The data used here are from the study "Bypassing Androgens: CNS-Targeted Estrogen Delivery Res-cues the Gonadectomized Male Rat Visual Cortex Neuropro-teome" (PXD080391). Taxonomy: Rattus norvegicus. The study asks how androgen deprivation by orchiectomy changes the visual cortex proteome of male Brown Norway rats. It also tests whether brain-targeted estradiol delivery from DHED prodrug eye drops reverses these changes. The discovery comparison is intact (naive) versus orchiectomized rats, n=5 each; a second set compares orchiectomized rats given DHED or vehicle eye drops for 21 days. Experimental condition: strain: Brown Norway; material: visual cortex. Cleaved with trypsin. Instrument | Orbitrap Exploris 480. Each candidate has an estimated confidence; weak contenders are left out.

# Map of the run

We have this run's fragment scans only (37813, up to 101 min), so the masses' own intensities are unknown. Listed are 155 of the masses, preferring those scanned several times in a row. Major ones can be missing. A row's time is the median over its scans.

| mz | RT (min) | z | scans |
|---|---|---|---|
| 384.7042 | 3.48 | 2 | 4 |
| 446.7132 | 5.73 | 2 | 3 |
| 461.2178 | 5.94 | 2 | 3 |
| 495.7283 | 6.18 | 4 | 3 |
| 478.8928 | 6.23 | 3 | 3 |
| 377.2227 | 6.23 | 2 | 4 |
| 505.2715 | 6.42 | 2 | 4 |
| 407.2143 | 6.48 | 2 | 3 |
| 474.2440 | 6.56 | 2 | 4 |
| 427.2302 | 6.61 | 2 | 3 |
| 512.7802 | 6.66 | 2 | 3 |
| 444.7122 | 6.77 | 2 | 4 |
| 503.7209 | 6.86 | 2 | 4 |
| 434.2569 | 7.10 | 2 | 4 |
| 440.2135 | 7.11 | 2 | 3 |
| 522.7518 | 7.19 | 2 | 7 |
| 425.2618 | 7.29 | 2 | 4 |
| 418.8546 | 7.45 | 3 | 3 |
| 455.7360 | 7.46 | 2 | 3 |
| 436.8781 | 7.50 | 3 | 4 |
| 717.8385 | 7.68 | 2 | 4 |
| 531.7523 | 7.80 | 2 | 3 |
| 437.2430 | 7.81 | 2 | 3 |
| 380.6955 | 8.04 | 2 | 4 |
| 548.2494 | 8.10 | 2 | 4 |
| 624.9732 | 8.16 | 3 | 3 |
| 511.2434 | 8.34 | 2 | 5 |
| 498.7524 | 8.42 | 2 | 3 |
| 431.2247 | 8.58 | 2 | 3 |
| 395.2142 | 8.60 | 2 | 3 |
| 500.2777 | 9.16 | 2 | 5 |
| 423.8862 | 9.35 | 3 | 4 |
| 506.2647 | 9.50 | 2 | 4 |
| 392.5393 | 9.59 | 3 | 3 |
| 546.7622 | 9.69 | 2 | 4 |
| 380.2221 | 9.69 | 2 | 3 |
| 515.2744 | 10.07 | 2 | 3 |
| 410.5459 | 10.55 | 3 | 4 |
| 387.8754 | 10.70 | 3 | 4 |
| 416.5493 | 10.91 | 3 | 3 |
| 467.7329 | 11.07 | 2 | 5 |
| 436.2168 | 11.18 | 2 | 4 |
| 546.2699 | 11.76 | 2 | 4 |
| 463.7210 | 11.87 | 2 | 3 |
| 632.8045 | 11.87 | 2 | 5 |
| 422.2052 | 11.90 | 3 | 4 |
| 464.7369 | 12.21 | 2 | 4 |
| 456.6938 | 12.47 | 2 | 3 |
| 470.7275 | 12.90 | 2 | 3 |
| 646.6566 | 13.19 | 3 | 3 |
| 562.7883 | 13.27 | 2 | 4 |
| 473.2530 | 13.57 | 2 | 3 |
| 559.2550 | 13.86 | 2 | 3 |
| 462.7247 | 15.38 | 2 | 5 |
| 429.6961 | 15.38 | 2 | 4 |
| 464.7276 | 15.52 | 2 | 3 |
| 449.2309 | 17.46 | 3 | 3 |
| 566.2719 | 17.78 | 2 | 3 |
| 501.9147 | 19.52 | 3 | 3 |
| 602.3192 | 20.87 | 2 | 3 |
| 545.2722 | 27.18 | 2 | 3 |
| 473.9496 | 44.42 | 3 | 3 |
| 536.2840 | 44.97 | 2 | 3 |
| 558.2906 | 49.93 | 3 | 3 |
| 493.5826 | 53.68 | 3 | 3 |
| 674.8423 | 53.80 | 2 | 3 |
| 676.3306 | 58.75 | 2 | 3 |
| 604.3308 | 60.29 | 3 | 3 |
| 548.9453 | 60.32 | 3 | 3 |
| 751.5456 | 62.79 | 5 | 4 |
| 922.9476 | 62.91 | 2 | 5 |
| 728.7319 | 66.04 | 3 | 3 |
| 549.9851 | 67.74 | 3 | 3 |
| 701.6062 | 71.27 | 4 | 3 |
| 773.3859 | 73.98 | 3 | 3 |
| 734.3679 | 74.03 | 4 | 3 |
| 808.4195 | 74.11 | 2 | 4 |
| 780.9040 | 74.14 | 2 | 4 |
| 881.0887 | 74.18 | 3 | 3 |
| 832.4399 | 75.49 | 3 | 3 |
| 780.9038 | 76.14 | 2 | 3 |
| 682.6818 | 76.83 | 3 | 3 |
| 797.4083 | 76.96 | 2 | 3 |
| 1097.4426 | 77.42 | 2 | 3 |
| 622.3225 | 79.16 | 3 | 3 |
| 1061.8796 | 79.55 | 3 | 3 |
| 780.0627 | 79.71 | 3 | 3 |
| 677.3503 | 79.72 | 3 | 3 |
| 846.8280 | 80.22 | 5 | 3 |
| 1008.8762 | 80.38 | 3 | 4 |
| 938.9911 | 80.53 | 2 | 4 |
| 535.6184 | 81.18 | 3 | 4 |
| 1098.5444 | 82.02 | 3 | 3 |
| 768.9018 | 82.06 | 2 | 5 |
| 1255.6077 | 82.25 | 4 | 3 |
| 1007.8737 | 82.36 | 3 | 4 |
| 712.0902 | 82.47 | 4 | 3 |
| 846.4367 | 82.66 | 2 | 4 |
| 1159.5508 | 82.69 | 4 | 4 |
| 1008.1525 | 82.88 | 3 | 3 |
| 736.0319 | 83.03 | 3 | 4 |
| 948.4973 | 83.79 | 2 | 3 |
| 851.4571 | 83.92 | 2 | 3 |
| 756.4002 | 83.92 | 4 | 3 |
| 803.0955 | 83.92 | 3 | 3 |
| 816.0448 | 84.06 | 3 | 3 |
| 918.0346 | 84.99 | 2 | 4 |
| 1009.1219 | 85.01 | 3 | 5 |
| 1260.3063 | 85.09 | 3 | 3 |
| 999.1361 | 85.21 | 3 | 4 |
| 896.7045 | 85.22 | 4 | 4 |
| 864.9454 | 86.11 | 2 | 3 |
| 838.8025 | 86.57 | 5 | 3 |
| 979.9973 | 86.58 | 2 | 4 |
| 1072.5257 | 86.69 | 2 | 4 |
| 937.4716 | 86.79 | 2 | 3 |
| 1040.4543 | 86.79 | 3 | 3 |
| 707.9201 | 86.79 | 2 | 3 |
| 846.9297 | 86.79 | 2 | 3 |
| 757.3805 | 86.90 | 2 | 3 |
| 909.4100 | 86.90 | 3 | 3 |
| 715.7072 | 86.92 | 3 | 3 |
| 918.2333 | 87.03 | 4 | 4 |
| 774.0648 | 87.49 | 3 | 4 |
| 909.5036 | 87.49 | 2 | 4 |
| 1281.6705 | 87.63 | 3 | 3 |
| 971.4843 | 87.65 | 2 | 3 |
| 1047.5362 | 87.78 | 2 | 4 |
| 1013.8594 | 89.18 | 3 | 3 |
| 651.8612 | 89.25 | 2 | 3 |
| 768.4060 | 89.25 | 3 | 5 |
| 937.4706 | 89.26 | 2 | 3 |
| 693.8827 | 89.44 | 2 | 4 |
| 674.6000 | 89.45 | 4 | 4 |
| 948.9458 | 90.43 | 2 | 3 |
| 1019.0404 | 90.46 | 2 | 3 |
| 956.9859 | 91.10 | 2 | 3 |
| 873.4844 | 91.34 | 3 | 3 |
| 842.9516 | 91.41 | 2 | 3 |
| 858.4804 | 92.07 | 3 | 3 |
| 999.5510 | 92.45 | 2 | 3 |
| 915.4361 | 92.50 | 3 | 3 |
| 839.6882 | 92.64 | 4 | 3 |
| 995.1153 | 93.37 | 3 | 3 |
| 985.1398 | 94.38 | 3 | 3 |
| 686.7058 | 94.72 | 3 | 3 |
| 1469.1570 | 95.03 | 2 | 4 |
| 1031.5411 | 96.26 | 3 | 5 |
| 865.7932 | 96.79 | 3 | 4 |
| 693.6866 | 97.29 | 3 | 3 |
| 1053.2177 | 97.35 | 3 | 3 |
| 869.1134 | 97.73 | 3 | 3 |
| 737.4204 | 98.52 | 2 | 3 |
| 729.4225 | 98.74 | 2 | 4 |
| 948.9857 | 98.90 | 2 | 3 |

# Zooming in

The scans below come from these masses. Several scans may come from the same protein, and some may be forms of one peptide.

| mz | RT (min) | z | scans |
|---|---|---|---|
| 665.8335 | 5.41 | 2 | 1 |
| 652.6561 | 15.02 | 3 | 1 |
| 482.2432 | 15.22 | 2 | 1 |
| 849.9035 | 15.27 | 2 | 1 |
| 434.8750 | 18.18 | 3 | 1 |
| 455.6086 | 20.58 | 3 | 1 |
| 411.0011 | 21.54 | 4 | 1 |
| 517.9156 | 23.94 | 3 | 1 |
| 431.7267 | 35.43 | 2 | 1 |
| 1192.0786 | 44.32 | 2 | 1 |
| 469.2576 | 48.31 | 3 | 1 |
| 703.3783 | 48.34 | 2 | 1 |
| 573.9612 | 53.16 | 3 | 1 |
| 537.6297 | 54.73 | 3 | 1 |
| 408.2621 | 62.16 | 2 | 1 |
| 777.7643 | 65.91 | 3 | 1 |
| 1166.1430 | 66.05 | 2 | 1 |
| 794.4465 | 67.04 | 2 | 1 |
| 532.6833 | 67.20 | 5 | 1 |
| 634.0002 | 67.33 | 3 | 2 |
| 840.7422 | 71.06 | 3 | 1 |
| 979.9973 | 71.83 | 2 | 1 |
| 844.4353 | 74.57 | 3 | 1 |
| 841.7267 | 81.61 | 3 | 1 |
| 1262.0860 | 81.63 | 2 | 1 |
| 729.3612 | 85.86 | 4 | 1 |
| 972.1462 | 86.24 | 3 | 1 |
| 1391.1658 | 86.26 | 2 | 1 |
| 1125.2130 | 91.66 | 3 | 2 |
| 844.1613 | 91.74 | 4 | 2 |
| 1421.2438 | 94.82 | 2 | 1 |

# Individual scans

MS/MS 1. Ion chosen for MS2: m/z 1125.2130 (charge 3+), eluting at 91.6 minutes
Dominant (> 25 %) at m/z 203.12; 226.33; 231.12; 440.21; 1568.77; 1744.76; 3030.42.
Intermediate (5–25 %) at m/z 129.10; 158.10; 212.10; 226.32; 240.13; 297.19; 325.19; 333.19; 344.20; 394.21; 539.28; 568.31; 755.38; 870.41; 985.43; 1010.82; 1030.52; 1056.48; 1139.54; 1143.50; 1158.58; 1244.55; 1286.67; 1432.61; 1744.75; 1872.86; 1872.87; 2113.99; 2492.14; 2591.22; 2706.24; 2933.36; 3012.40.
Peptide candidates:
- MVIPGGIDVNTYLQKPSQGMTSADDFFQGTR [99%]
From: Dihydropyrimidinase-related protein 1 (Crmp1, Q62950)
Ions assigned:
203.12,a(2)
212.10,int. PGG
231.12,b(2)
325.19,int. IPGG
333.19,y(3)
344.20,b(3)
440.21,int. PGGID
539.28,int. PGGIDV
755.38,y(6)
870.41,y(7)
985.43,y(8)
1010.82,y(28)^3+
1056.48,y(9)
1143.50,y(10)
1244.55,y(11)
1432.61,y(13)
1744.76,y(16)
1872.86,y(17)
2113.99,y(19)
2492.14,y(22)
2591.22,y(23)
2706.24,y(24)
2933.36,y(27)
3012.40,y(28)-H2O
3030.42,y(28)

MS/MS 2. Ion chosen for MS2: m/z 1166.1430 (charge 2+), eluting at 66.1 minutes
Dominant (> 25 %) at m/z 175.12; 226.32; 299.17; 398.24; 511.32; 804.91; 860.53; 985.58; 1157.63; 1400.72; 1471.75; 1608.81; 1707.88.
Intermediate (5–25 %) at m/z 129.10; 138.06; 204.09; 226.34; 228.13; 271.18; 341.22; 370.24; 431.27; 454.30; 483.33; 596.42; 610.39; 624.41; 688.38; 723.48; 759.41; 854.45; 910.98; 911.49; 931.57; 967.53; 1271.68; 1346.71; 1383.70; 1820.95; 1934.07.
Peptide candidates:
- GLGAVILVHAENGDLIAQEQKR [99%]
From: Dihydropyrimidinase-related protein 1 (Crmp1, Q62950)
Ions assigned:
175.12,y(1)
228.13,b(3)
271.18,a(4)
299.17,b(4)
341.22,int. LGAV
370.24,a(5)
398.24,b(5)
431.27,y(3)
483.33,a(6)
511.32,b(6)
596.42,a(7)
624.41,b(7)
688.38,y(5)
723.48,b(8)
759.41,y(6)
804.91,y(14)^2+
854.45,y(15)^2+
860.53,b(9)
910.98,y(16)^2+
931.57,b(10)
967.53,y(17)^2+
985.58,y(8)
1157.63,y(10)
1271.68,y(11)
1346.71,b(14)
1383.70,y(12)-NH3
1400.72,y(12)
1471.75,y(13)
1608.81,y(14)
1707.88,y(15)
1820.95,y(16)
1934.07,y(17)

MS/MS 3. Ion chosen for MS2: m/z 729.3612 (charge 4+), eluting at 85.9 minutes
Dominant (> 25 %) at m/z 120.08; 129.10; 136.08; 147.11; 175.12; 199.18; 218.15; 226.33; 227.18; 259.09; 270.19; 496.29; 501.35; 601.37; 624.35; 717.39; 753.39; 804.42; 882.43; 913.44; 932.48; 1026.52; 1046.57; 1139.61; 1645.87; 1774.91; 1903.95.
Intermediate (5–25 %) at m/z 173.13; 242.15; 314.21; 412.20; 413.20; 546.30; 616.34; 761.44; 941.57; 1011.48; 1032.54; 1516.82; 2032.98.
Peptide candidates:
- RLPEQEEEEEEEEERVLTTLLDAK [99%]
From: Protein phosphatase 1F (Ppm1f, Q9WVR7)
Ions assigned:
129.10,y(1)-H2O
147.11,y(1)
175.12,b(3)-H2O^2+
218.15,y(2)
270.19,b(2)
314.21,int. VLT
496.29,b(4)
624.35,b(5)
753.39,b(6)
761.44,y(7)
882.43,b(7)
1011.48,b(8)
1516.82,y(13)
1645.87,y(14)
1774.91,y(15)
1903.95,y(16)
2032.98,y(17)

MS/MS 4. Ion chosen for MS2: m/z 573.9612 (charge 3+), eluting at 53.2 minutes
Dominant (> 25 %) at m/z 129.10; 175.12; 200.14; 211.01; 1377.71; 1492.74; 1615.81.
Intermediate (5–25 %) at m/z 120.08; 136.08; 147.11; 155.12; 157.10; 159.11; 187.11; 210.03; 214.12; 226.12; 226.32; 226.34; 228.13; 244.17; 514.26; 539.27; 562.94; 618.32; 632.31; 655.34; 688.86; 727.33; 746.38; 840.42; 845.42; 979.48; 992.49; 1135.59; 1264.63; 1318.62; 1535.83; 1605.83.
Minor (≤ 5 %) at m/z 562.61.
Peptide candidates: none found

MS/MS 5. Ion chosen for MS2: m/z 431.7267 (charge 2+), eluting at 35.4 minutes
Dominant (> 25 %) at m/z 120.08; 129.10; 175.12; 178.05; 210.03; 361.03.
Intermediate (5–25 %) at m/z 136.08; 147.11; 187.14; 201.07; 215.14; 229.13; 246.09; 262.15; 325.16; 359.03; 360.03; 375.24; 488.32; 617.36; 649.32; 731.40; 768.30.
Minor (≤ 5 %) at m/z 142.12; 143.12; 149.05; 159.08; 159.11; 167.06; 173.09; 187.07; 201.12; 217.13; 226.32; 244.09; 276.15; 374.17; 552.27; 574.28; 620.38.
Peptide candidates:
- MDQIISR [99%]
From: RCG23054 (rCG_23054, A6KN79)
Ions assigned:
175.12,y(1)
262.15,y(2)
375.24,y(3)
488.32,y(4)
731.40,y(6)

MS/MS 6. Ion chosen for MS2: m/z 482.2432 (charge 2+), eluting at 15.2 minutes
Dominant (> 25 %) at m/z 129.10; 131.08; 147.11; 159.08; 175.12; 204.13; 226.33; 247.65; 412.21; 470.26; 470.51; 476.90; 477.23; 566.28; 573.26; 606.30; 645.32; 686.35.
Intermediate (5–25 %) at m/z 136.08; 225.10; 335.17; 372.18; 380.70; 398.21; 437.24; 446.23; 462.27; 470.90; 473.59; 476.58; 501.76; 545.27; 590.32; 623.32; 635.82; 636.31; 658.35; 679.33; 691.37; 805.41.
Peptide candidates:
- SANTQSISR [90%]
From: Glycerol-3-phosphate dehydrogenase, mitochondrial (Gpd2, P35571)
Ions assigned:
131.08,a(2)
159.08,b(2)
175.12,y(1)
462.27,y(4)
590.32,y(5)
691.37,y(6)
805.41,y(7)

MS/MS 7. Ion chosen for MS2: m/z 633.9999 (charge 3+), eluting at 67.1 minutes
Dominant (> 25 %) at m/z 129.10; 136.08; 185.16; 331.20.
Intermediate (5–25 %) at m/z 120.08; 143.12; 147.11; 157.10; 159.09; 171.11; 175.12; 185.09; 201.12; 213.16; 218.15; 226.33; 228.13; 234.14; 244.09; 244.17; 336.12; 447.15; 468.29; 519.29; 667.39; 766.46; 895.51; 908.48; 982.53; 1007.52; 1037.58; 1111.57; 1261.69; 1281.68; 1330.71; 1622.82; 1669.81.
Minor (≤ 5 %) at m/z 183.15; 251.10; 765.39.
Peptide candidates:
- LVQDYGLESEVAQHLAK [99%]
From: Glycerol-3-phosphate dehydrogenase, mitochondrial (Gpd2, P35571)
Ions assigned:
129.10,y(1)-H2O
136.08,imm(Y)
143.12,int. GL-CO
147.11,y(1)
171.11,int. GL
185.16,a(2)
201.12,y(2)-NH3
213.16,b(2)
218.15,y(2)
228.13,int. VQ
244.09,int. QD
336.12,int. DYG
468.29,y(4)
667.39,y(6)
766.46,y(7)
895.51,y(8)
982.53,y(9)
1111.57,y(10)
1281.68,y(12)
1669.81,y(15)-H2O

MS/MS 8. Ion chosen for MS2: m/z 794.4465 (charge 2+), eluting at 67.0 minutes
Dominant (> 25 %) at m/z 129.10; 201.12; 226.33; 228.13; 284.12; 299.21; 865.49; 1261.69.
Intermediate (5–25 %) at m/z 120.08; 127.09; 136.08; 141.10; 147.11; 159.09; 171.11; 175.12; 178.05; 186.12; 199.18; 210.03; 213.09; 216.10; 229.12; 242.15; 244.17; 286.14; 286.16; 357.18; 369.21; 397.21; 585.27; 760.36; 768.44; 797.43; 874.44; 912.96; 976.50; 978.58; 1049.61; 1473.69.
Peptide candidates:
- IGGVPDALPAVTAPGPR [99%]
From: RCG53787 (Pdcd2l, A6JA87)
Ions assigned:
171.11,b(2)
175.12,y(1)
228.13,b(3)
284.12,int. PDA
369.21,int. PAVT
397.21,int. PDAL
768.44,y(8)
865.49,y(9)
978.58,y(10)
1049.61,y(11)
1261.69,y(13)

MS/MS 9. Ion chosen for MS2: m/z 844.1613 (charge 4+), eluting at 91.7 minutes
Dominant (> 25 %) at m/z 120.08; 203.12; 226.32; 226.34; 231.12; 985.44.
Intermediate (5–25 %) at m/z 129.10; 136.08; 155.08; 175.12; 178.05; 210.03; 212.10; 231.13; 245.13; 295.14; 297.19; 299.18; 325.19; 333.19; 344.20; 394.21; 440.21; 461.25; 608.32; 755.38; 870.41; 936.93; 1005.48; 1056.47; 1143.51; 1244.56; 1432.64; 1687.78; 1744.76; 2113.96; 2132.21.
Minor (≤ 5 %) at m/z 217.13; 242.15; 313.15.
The same neutral mass as scan 1, in a different charge state and at about the same time. Recurring here: scan 1's y(3), y(6), y(7), y(8), y(9), y(10), y(11) and y(16).
Peptide candidates:
- MVIPGGIDVNTYLQKPSQGMTSADDFFQGTR [99%]
From: Dihydropyrimidinase-related protein 1 (Crmp1, Q62950)
Ions assigned:
120.08,imm(F)
136.08,imm(Y)
155.08,int. PG
175.12,y(1)
203.12,a(2)
212.10,int. PGG
231.12,b(2)
231.13,y(4)^2+
242.15,int. LQ
295.14,int. PSQ-H2O
313.15,int. PSQ
325.19,int. IPGG
333.19,y(3)
344.20,b(3)
440.21,int. PGGID
461.25,y(4)
608.32,y(5)
755.38,y(6)
870.41,y(7)
936.93,y(17)^2+
985.44,y(8)
1056.47,y(9)
1143.51,y(10)
1244.56,y(11)
1744.76,y(16)

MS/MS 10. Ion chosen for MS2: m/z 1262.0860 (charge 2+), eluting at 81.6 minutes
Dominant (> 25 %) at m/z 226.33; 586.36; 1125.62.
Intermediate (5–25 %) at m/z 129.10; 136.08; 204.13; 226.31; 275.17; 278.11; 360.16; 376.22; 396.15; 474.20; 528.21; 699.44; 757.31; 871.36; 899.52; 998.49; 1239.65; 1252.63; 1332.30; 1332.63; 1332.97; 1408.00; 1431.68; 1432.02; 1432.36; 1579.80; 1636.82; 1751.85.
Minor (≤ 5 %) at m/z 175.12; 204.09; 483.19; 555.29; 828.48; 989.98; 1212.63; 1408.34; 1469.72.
Peptide candidates:
- YSYNPFDGPNENPEAELPLTAGK [99%]
From: RIMS-binding protein 2 (Rimbp2, Q9JIR1)
Ions assigned:
129.10,y(1)-H2O
136.08,imm(Y)
204.13,y(2)
275.17,y(3)
278.11,int. YN
360.16,int. PFD
376.22,y(4)
396.15,b(3)-H2O
474.20,int. NPFD
528.21,b(4)
586.36,y(6)
699.44,y(7)
828.48,y(8)
899.52,y(9)
989.98,y(19)-NH3^2+
998.49,y(19)^2+
1125.62,y(11)
1239.65,y(12)
1579.80,y(15)
1636.82,y(16)
1751.85,y(17)

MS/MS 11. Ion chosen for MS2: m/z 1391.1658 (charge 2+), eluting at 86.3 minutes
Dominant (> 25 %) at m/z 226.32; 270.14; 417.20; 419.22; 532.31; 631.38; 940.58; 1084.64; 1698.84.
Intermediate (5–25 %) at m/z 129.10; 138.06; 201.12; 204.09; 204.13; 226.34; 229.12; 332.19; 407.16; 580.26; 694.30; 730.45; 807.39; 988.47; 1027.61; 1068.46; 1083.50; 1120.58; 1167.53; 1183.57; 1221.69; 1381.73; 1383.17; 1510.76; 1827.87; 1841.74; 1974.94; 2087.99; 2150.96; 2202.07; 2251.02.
Peptide candidates:
- STVEYNIFEGMEC[+57.0215]HGSPLVVISQGK [99%]
From: Dihydropyrimidinase-related protein 1 (Crmp1, Q62950)
Ions assigned:
129.10,y(1)-H2O
201.12,int. TV
204.13,y(2)
229.12,int. VE
270.14,b(3)-H2O
332.19,y(3)
407.16,int. EYN
417.20,b(4)
419.22,y(4)
532.31,y(5)
580.26,b(5)
631.38,y(6)
694.30,b(6)
730.45,y(7)
807.39,b(7)
940.58,y(9)
1027.61,y(10)
1083.50,b(9)
1084.64,y(11)
1221.69,y(12)
1381.73,y(13)
1510.76,y(14)
1698.84,y(16)
1827.87,y(17)
1841.74,b(16)
1974.94,y(18)
2150.96,b(19)
2202.07,y(20)

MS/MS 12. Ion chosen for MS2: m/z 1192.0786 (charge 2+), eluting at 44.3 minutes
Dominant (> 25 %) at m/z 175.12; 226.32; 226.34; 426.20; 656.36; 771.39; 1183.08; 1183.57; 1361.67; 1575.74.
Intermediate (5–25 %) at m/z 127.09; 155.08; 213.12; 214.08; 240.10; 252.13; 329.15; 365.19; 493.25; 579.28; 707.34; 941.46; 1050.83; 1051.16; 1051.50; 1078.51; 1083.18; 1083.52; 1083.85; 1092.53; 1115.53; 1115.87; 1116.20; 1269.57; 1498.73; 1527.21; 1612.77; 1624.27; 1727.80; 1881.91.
Peptide candidates:
- NLHQSNFSLSGAQIDDNNPRR [90%]
From: Dihydropyrimidinase-related protein 1 (Crmp1, Q62950)
Ions assigned:
175.12,y(1)
365.19,b(3)
493.25,b(4)
656.36,y(5)
771.39,y(6)
1078.51,y(19)^2+
1183.08,p-H2O^2+
1183.57,p-NH3^2+
1612.77,b(15)
1727.80,b(16)
Probable second peptide in the scan: SSGPPPPSGSSGSEAAAGAAAPASQHPATGTGAVQTEAMK (3+), giving b(4) 329.15, b(5) 426.20, y(5) 579.28, b(8) 707.34, y(11) 1092.53, y(14) 1361.67, y(15) 1498.73, y(19) 1881.91

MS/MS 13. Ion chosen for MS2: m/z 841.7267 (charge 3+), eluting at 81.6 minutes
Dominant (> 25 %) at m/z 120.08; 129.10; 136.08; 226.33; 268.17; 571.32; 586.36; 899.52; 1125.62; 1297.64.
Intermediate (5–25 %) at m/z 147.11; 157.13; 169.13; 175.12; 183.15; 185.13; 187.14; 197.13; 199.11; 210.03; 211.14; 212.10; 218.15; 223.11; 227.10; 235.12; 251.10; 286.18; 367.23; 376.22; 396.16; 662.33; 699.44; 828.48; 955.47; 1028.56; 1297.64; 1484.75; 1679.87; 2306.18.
The same neutral mass as scan 10, in a different charge state and at about the same time. Recurring here: that scan's y(4), y(6), y(7), y(8), y(9) and y(11).
Peptide candidates:
- YSYNPFDGPNENPEAELPLTAGK [90%]
From: RIMS-binding protein 2 (Rimbp2, Q9JIR1)
Ions assigned:
120.08,imm(F)
129.10,y(1)-H2O
136.08,imm(Y)
147.11,y(1)
223.11,a(2)
251.10,b(2)
268.17,int. LTA-H2O
286.18,int. LTA
376.22,y(4)
396.16,b(3)-H2O
586.36,y(6)
699.44,y(7)
828.48,y(8)
899.52,y(9)
1028.56,y(10)
1125.62,y(11)

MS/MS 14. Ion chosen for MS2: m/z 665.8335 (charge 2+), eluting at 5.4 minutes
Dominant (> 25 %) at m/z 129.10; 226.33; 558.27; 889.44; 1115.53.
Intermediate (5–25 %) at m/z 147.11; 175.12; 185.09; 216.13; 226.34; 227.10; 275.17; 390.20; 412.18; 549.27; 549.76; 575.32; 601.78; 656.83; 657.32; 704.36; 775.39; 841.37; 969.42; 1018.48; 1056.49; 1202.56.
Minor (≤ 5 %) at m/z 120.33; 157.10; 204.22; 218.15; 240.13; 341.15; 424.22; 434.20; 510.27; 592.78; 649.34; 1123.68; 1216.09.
Peptide candidates:
- KSPENAEGKDGAK [99%]
From: High mobility group nucleosome-binding domain-containing protein 3 (Hmgn3, Q66H40)
Ions assigned:
129.10,y(1)-H2O
147.11,y(1)
157.10,int. SP-CO
185.09,int. SP
216.13,b(2)
218.15,y(2)
227.10,int. PE
275.17,y(3)
341.15,int. PEN
390.20,y(4)
412.18,int. PENA
424.22,b(4)-H2O
549.27,y(11)-H2O^2+
549.76,y(11)-NH3^2+
558.27,y(11)^2+
575.32,y(6)
592.78,b(12)^2+
601.78,y(12)^2+
656.83,p-H2O^2+
657.32,p-NH3^2+
704.36,y(7)
775.39,y(8)
889.44,y(9)
1018.48,y(10)
1056.49,b(10)
1115.53,y(11)
1202.56,y(12)

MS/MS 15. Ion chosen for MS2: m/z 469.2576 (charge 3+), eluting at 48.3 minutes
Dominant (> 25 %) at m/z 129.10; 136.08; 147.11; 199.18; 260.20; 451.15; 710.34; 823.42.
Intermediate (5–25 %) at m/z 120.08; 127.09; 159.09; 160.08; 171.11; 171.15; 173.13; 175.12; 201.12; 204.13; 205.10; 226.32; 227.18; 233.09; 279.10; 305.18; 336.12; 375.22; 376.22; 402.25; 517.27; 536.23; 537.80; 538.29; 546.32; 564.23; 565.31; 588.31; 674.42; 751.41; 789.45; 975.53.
Peptide candidates:
- MTVVWDKAVATGK [90%]
From: Dihydropyrimidinase-related protein 1 (Crmp1, Q62950)
Ions assigned:
129.10,y(1)-H2O
147.11,y(1)
159.09,imm(W)
204.13,y(2)
205.10,a(2)
233.09,b(2)
305.18,y(3)
376.22,y(4)
537.80,y(10)^2+
546.32,y(6)
674.42,y(7)
789.45,y(8)
975.53,y(9)

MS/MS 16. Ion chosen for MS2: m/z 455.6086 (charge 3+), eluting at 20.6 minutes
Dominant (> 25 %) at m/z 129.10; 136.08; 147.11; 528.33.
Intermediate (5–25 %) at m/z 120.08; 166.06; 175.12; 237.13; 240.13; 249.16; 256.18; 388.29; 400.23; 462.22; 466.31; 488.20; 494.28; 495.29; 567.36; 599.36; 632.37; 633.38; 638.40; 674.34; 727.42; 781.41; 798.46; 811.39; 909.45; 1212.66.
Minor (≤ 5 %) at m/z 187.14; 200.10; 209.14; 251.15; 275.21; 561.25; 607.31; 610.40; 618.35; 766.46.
Peptide candidates:
- RVPLTAQAPQRK [99%]
From: Protein phosphatase 1F (Ppm1f, Q9WVR7)
Ions assigned:
120.08,b(2)-NH3^2+
129.10,y(1)-H2O
147.11,y(1)
256.18,b(2)
466.31,b(4)
528.33,y(4)
567.36,b(5)
599.36,y(5)
610.40,a(6)
638.40,b(6)
727.42,y(6)
766.46,b(7)
798.46,y(7)

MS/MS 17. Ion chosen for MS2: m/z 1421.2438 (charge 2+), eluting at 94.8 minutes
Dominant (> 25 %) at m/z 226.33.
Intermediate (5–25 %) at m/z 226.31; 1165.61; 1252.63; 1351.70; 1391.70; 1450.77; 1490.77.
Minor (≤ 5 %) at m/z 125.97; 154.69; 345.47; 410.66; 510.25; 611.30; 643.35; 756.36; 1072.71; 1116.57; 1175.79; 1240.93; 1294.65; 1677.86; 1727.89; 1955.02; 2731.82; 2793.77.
Peptide candidates:
- AALAGGTTMIIDHVVPEPGSSLLTSFEK [90%]
From: Dihydropyrimidinase-related protein 1 (Crmp1, Q62950)
Ions assigned:
510.25,y(4)
611.30,y(5)
756.36,b(9)-H2O
1165.61,y(11)
1252.63,b(13)
1294.65,y(12)
1351.70,b(14)
1391.70,y(13)
1450.77,b(15)
1490.77,y(14)
1955.02,y(18)

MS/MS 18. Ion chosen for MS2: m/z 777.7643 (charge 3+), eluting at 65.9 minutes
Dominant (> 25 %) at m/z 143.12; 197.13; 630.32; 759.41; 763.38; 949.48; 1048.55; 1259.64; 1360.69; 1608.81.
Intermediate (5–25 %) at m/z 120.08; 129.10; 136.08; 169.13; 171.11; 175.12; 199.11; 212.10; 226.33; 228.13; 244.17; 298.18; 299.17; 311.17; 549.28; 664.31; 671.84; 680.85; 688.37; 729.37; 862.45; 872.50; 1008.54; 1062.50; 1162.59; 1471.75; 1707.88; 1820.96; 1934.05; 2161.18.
Same neutral mass as scan 2, at another charge and at about the same time. The peaks in common include scan 2's y(1), y(5), y(6), y(13), y(14), y(15), y(16) and y(17).
Peptide candidates:
- GLGAVILVHAENGDLIAQEQKR [99%]
From: Dihydropyrimidinase-related protein 1 (Crmp1, Q62950)
Ions assigned:
143.12,a(2)
171.11,b(2)
175.12,y(1)
228.13,b(3)
299.17,b(4)
688.37,y(5)
759.41,y(6)
872.50,y(7)
1008.54,y(18)-NH3^2+
1471.75,y(13)
1608.81,y(14)
1707.88,y(15)
1820.96,y(16)
1934.05,y(17)
2161.18,y(20)

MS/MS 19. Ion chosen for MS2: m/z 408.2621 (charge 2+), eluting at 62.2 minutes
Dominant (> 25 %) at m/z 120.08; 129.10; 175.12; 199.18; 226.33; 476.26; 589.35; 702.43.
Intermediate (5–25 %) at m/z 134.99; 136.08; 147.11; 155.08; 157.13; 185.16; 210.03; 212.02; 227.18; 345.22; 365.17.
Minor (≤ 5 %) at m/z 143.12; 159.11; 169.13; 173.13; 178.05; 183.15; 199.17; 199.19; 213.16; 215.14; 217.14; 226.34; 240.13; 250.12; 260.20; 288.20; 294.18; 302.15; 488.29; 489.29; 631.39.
Peptide candidates:
- ILLMGLR [95%]
From: Ras-related GTP-binding protein (Rragc, Q0D2L6)
Ions assigned:
175.12,y(1)
199.18,a(2)
227.18,b(2)
288.20,y(2)
302.15,int. LMG
345.22,y(3)
476.26,y(4)
589.35,y(5)
702.43,y(6)

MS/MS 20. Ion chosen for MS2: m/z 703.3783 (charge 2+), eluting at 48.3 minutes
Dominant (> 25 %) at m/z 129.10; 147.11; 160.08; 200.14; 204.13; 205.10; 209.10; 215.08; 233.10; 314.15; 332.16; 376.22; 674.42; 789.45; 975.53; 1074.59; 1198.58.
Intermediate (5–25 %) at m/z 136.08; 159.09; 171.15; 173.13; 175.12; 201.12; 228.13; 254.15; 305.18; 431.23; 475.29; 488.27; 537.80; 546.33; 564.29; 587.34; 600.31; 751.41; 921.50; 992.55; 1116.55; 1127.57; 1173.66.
The same neutral mass as scan 15, at another charge and at about the same time. Shared peaks include scan 15's y(2), y(3), y(4), y(6), y(7), y(8), y(9) and y(10)^2+.
Peptide candidates:
- MTVVWDKAVATGK [99%]
From: Dihydropyrimidinase-related protein 1 (Crmp1, Q62950)
Ions assigned:
129.10,y(1)-H2O
147.11,y(1)
159.09,imm(W)
173.13,int. TV-CO
200.14,int. KA
201.12,int. TV
204.13,y(2)
205.10,a(2)
215.08,b(2)-H2O
233.10,b(2)
305.18,y(3)
314.15,b(3)-H2O
332.16,b(3)
376.22,y(4)
431.23,b(4)
475.29,y(5)
488.27,y(9)^2+
537.80,y(10)^2+
546.33,y(6)
587.34,y(11)^2+
674.42,y(7)
789.45,y(8)
975.53,y(9)
1074.59,y(10)
1173.66,y(11)

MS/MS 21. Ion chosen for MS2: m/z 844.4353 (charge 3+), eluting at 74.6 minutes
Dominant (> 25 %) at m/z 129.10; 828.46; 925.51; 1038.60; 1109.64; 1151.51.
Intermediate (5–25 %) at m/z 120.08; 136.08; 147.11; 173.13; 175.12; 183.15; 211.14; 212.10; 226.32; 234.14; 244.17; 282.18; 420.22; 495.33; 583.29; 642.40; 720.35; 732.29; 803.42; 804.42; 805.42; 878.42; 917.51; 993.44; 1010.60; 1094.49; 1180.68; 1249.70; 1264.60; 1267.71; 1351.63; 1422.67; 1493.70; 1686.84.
Peptide candidates:
- KGPLVFGEPIAASLGTDGTHYWSK [99%]
From: Dihydropyrimidinase-related protein 1 (Crmp1, Q62950)
Ions assigned:
120.08,imm(F)
129.10,y(1)-H2O
136.08,imm(Y)
147.11,y(1)
183.15,int. PL-CO
211.14,int. PL
234.14,y(2)
282.18,int. PIA
420.22,y(3)
495.33,b(5)
583.29,y(4)
642.40,b(6)
720.35,y(5)
828.46,b(8)
878.42,y(7)
925.51,b(9)
993.44,y(8)
1010.60,a(10)
1038.60,b(10)
1094.49,y(9)
1109.64,b(11)
1151.51,y(10)
1180.68,b(12)
1249.70,b(13)-H2O
1264.60,y(11)
1267.71,b(13)
1351.63,y(12)
1422.67,y(13)
1493.70,y(14)

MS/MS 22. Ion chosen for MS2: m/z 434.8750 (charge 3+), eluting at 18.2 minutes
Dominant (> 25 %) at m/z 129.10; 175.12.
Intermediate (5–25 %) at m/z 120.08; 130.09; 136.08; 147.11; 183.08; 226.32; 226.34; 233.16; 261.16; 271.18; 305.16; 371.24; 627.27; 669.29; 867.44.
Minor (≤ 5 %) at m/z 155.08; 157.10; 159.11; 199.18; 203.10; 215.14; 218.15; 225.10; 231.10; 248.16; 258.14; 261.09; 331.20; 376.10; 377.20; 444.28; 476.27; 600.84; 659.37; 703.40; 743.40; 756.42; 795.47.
Peptide candidates:
- SC[+57.0215]SHQTSAPSLK [90%]
From: Ras-related GTP-binding protein (Rragc, Q0D2L6)
Ions assigned:
129.10,y(1)-H2O
130.09,y(1)-NH3
147.11,y(1)
444.28,y(4)
703.40,y(7)

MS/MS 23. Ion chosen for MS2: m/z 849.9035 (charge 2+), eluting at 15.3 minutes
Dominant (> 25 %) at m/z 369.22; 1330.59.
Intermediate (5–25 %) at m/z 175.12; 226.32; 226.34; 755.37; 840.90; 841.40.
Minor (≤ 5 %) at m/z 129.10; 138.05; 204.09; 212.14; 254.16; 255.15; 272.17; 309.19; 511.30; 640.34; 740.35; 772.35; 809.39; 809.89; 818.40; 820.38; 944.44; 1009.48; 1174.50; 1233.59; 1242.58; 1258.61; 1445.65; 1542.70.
Peptide candidates:
- RPKEEDSSAGTGDPPR [99%]
From: Ubiquitin carboxyl-terminal hydrolase (Usp5, A6ILL7)
Ions assigned:
175.12,y(1)
254.16,b(2)
255.15,y(2)-NH3
272.17,y(2)
369.22,y(3)
511.30,b(4)
640.34,b(5)
755.37,b(6)
840.90,p-H2O^2+
841.40,p-NH3^2+
944.44,y(10)
1330.59,b(13)
1445.65,y(14)
1542.70,y(15)

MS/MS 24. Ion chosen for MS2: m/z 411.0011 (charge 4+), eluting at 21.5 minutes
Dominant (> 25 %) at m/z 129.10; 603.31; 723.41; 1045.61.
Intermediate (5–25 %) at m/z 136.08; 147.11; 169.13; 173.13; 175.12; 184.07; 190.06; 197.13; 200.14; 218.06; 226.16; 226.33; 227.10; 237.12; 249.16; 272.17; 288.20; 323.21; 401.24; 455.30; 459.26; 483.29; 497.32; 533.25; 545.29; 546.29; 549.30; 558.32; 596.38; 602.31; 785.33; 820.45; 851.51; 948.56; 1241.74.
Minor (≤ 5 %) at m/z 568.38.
Peptide candidates:
- LSAKPVPPKPEPKPR [99%]
From: High mobility group nucleosome-binding domain-containing protein 3 (Hmgn3, Q66H40)
Ions assigned:
169.13,int. PV-CO
173.13,a(2)
175.12,y(1)
197.13,int. PV
200.14,int. AK
226.16,int. KP
227.10,int. PE
249.16,y(4)^2+
272.17,y(2)
323.21,int. PPK
497.32,y(4)
549.30,int. PPKPE
568.38,a(6)
596.38,b(6)
723.41,y(6)
851.51,y(7)
948.56,y(8)
1045.61,y(9)

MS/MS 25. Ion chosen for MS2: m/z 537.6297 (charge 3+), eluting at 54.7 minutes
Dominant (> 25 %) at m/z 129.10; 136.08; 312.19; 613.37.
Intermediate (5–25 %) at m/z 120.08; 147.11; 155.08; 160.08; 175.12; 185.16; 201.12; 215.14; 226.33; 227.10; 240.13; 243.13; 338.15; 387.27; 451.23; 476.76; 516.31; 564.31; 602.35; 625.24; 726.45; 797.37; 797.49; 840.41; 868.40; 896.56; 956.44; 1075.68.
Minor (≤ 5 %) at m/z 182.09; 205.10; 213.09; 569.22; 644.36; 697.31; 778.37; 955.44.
Peptide candidates:
- QAEEEKVALPELVR [99%]
From: Ubiquitin carboxyl-terminal hydrolase (Usp5, A6ILL7)
Ions assigned:
175.12,y(1)
182.09,b(2)-H2O
387.27,y(3)
516.31,y(4)
569.22,b(5)-H2O
613.37,y(5)
697.31,b(6)-H2O
726.45,y(6)
797.37,b(7)-NH3
797.49,y(7)
868.40,b(8)-NH3
896.56,y(8)

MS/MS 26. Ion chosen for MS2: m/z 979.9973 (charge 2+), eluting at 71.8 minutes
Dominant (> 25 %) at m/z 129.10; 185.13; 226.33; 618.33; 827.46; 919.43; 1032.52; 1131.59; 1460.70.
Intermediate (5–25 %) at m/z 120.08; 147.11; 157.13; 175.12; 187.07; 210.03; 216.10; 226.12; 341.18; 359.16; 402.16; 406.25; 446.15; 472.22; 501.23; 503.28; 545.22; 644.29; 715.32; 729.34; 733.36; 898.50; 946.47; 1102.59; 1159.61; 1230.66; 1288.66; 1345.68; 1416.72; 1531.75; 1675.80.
Peptide candidates:
- IAVGSDADVVIWDPDKMK [99%]
From: Dihydropyrimidinase-related protein 1 (Crmp1, Q62950)
Ions assigned:
129.10,y(1)-H2O
147.11,y(1)
157.13,a(2)
185.13,b(2)
341.18,int. PDK
359.16,int. VGSD
406.25,y(3)
472.22,int. PDKM
618.33,y(5)
729.34,b(8)
733.36,y(6)
919.43,y(7)
1032.52,y(8)
1131.59,y(9)
1230.66,y(10)
1345.68,y(11)
1416.72,y(12)
1531.75,y(13)
1675.80,y(15)
Probable second peptide in the scan: DATNVGDEGGFAPNILENK (2+), giving b(2) 187.07, b(4) 402.16, b(5) 501.23, y(4) 503.28, y(7) 827.46, y(8) 898.50, y(10) 1102.59, y(11) 1159.61, y(12) 1288.66, y(14) 1460.70

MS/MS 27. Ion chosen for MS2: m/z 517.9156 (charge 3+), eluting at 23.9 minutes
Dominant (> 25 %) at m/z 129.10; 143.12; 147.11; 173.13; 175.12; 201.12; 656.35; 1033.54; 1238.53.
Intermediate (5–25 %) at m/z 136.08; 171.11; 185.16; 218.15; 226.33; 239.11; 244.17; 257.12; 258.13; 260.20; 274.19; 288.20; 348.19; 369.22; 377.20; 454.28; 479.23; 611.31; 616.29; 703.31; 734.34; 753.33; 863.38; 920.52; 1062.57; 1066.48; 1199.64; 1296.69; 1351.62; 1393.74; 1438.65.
Peptide candidates:
- LSIGDGQQHHMGGSK [99%]
From: Fibrinogen gamma chain (Fgg, P02680)
Ions assigned:
129.10,y(1)-H2O
147.11,y(1)
173.13,a(2)
201.12,b(2)
348.19,y(4)
479.23,y(5)
616.29,y(6)
703.31,b(14)^2+
1066.48,y(10)
1238.53,y(12)
1351.62,y(13)
1438.65,y(14)
Probable second peptide in the scan: EGKYTPPPHHLGKEEPRP (4+), giving y(3) 369.22, y(9) 1062.57, y(11) 1296.69, y(12) 1393.74

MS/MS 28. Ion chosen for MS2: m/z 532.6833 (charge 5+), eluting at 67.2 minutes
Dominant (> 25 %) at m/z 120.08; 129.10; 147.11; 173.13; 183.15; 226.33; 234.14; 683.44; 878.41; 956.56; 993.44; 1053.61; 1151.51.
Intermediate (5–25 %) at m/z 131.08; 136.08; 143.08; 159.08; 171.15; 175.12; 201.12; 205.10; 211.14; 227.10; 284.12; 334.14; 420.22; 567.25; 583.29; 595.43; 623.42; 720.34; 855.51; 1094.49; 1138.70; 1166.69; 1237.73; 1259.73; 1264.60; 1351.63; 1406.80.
Against scan 21, the neutral mass is about 128.10 Da heavier. Shared peaks include scan 21's y(4), y(5), y(7), y(8), y(9), y(10), y(11) and y(12). Moved by the same mass: that scan's b(5) to 623.42 (b(6) here), b(8) to 956.56 (b(9) here), b(9) to 1053.61 (b(10) here), b(10) to 1166.69 (b(11) here), b(11) to 1237.73 (b(12) here).
Peptide candidates:
- KKGPLVFGEPIAASLGTDGTHYWSK [99%]
From: Dihydropyrimidinase-related protein 1 (Crmp1, Q62950)
Ions assigned:
120.08,imm(F)
129.10,b(2)^2+
131.08,int. AS-CO
136.08,imm(Y)
143.08,int. AA
147.11,y(1)
159.08,int. AS
173.13,int. SL-CO
183.15,int. PL-CO
201.12,int. SL
205.10,int. FG
211.14,int. PL
227.10,int. EP
234.14,y(2)
284.12,int. GEP
334.14,int. FGE
420.22,y(3)
567.25,y(10)-H2O^2+
583.29,y(4)
595.43,a(6)
623.42,b(6)
720.34,y(5)
878.41,y(7)
956.56,b(9)
993.44,y(8)
1053.61,b(10)
1094.49,y(9)
1138.70,a(11)
1151.51,y(10)
1166.69,b(11)
1237.73,b(12)
1264.60,y(11)
1351.63,y(12)

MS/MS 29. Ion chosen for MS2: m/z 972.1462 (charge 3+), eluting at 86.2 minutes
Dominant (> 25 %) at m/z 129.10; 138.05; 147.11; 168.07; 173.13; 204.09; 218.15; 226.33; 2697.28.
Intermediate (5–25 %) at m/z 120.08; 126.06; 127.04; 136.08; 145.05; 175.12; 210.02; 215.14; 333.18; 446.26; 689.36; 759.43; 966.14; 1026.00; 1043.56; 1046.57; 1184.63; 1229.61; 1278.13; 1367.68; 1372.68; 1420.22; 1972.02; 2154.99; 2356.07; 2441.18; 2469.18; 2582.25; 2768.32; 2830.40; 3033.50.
Peptide candidates:
- RLPEQEEEEEEEEERVLTTLLDAK [60%]
From: Protein phosphatase 1F (Ppm1f, Q9WVR7), if the peptide is right
Ions assigned:
129.10,y(1)-H2O
147.11,y(1)
175.12,b(3)-H2O^2+
218.15,y(2)
333.18,y(3)
446.26,y(4)
966.14,p-H2O^3+
2356.07,b(19)
2441.18,a(20)
2469.18,b(20)
2582.25,b(21)
2697.28,b(22)
2768.32,b(23)

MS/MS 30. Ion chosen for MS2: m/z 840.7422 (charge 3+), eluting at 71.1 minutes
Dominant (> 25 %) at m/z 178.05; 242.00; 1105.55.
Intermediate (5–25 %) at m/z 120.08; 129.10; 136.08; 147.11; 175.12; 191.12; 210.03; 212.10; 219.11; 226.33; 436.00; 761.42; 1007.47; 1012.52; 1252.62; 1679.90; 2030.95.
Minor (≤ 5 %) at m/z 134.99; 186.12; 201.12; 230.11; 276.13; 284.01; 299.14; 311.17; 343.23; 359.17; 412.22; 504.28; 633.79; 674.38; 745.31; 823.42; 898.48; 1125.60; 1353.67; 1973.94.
Peptide candidates:
- FAGTLGSEQDQNFLNHSGISLER [99%]
From: RIMS-binding protein 2 (Rimbp2, Q9JIR1)
Ions assigned:
120.08,imm(F)
175.12,y(1)
191.12,a(2)
212.10,int. AGT-H2O
219.11,b(2)
230.11,int. AGT
276.13,b(3)
359.17,b(4)-H2O
504.28,y(4)
674.38,y(6)
761.42,y(7)
898.48,y(8)
1007.47,y(18)-NH3^2+
1012.52,y(9)
1125.60,y(10)
1973.94,y(17)
2030.95,y(18)

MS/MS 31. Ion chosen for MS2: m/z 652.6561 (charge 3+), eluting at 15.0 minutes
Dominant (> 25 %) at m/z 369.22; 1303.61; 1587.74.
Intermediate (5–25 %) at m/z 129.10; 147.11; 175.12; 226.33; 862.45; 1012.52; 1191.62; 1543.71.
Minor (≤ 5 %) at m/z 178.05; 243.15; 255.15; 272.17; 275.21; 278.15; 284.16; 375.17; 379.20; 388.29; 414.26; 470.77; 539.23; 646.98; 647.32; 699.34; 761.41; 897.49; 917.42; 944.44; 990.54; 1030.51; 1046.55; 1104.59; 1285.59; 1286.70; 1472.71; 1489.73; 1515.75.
Against scan 23, the neutral mass is about 257.15 Da heavier. Recurring here: that scan's y(1), y(2), y(3) and y(10). Moved by the same mass: that scan's b(5) to 897.49 (b(7) here), b(6) to 1012.52 (b(8) here), b(13) to 1587.74 (b(15) here).
Peptide candidates:
- TRRPKEEDSSAGTGDPPR [90%]
From: Ubiquitin carboxyl-terminal hydrolase (Usp5, A6ILL7)
Ions assigned:
175.12,y(1)
255.15,y(2)-NH3
272.17,y(2)
369.22,y(3)
414.26,b(3)
646.98,p-NH3^3+
647.32,p-NH3^3+ isotope
699.34,y(7)
897.49,b(7)
944.44,y(10)
1012.52,b(8)
1472.71,b(14)
1587.74,b(15)
Probable second peptide in the scan: LSNKTEEDIKK (2+), giving y(1) 147.11, y(2) 275.21, y(3) 388.29, y(6) 761.41, y(7) 862.45, b(8) 917.42, y(8) 990.54, b(9) 1030.51, y(9) 1104.59, y(10) 1191.62

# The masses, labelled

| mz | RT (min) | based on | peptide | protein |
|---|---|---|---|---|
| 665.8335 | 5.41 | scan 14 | KSPENAEGKDGAK | Hmgn3 |
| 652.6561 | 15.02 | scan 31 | TRRPKEEDSSAGTGDPPR | Usp5 |
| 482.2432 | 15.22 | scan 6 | SANTQSISR | Gpd2 |
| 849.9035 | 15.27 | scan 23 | RPKEEDSSAGTGDPPR | Usp5 |
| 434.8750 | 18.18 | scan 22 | SC[+57.0215]SHQTSAPSLK | Rragc |
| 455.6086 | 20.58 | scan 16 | RVPLTAQAPQRK | Ppm1f |
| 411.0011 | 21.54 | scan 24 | LSAKPVPPKPEPKPR | Hmgn3 |
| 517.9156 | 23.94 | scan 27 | LSIGDGQQHHMGGSK | Fgg |
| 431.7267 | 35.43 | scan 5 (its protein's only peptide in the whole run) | MDQIISR | RCG23054 (A6KN79) (rests on one peptide) |
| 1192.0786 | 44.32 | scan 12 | NLHQSNFSLSGAQIDDNNPRR | Crmp1 |
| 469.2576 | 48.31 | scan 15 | MTVVWDKAVATGK | Crmp1 |
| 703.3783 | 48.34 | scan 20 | MTVVWDKAVATGK | Crmp1 |
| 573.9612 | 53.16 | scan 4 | unlabelled | - |
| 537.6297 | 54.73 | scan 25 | QAEEEKVALPELVR | Usp5 |
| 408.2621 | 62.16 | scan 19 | ILLMGLR | Rragc |
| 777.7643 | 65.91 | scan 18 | GLGAVILVHAENGDLIAQEQKR | Crmp1 |
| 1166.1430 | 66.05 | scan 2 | GLGAVILVHAENGDLIAQEQKR | Crmp1 |
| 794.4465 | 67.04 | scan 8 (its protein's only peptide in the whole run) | IGGVPDALPAVTAPGPR | Pdcd2l (rests on one peptide) |
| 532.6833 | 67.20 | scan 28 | KKGPLVFGEPIAASLGTDGTHYWSK | Crmp1 |
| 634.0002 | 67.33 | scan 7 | LVQDYGLESEVAQHLAK | Gpd2 |
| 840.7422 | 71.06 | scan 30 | FAGTLGSEQDQNFLNHSGISLER | Rimbp2 |
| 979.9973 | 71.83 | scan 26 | IAVGSDADVVIWDPDKMK | Crmp1 |
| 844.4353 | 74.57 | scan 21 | KGPLVFGEPIAASLGTDGTHYWSK | Crmp1 |
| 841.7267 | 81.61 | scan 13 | YSYNPFDGPNENPEAELPLTAGK | Rimbp2 |
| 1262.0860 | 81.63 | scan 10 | YSYNPFDGPNENPEAELPLTAGK | Rimbp2 |
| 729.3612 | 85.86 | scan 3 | RLPEQEEEEEEEEERVLTTLLDAK | Ppm1f |
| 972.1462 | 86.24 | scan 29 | RLPEQEEEEEEEEERVLTTLLDAK (uncertain) | Ppm1f, if the peptide is right |
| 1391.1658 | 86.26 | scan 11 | STVEYNIFEGMEC[+57.0215]HGSPLVVISQGK | Crmp1 |
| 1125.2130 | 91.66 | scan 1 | MVIPGGIDVNTYLQKPSQGMTSADDFFQGTR | Crmp1 |
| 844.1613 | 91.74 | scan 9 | MVIPGGIDVNTYLQKPSQGMTSADDFFQGTR | Crmp1 |
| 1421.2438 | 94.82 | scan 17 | AALAGGTTMIIDHVVPEPGSSLLTSFEK | Crmp1 |

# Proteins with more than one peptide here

- Scans 1, 2, 9, 11, 12, 15, 17, 18, 20, 21, 26 and 28: 9 peptides of Dihydropyrimidinase-related protein 1 (Crmp1, Q62950). These scans cover residues 64-122, 190-211, 269-293, 362-374, 401-418, 427-451 and 533-553 of its 572 residues.
- Scans 3 and 16: 2 peptides of Protein phosphatase 1F (Ppm1f, Q9WVR7). These scans cover residues 96-119 and 139-150 of its 450 residues. Scan 29 may belong here too.
- Scans 6 and 7: 2 peptides of Glycerol-3-phosphate dehydrogenase, mitochondrial (Gpd2, P35571). These scans cover residues 410-418 and 483-499 of its 727 residues.
- Scans 10, 13 and 30: 2 peptides of RIMS-binding protein 2 (Rimbp2, Q9JIR1). These scans cover residues 173-195 and 236-258 of its 1049 residues.
- Scans 14 and 24: 2 peptides of High mobility group nucleosome-binding domain-containing protein 3 (Hmgn3, Q66H40). These scans cover residues 5-17 and 30-44 of its 95 residues.
- Scans 19 and 22: 2 peptides of Ras-related GTP-binding protein (Rragc, Q0D2L6). These scans cover residues 63-69 and 375-386 of its 398 residues.
- Scans 23, 25 and 31: 3 peptides of Ubiquitin carboxyl-terminal hydrolase (Usp5, A6ILL7). These scans cover residues 76-93 and 511-524 of its 858 residues.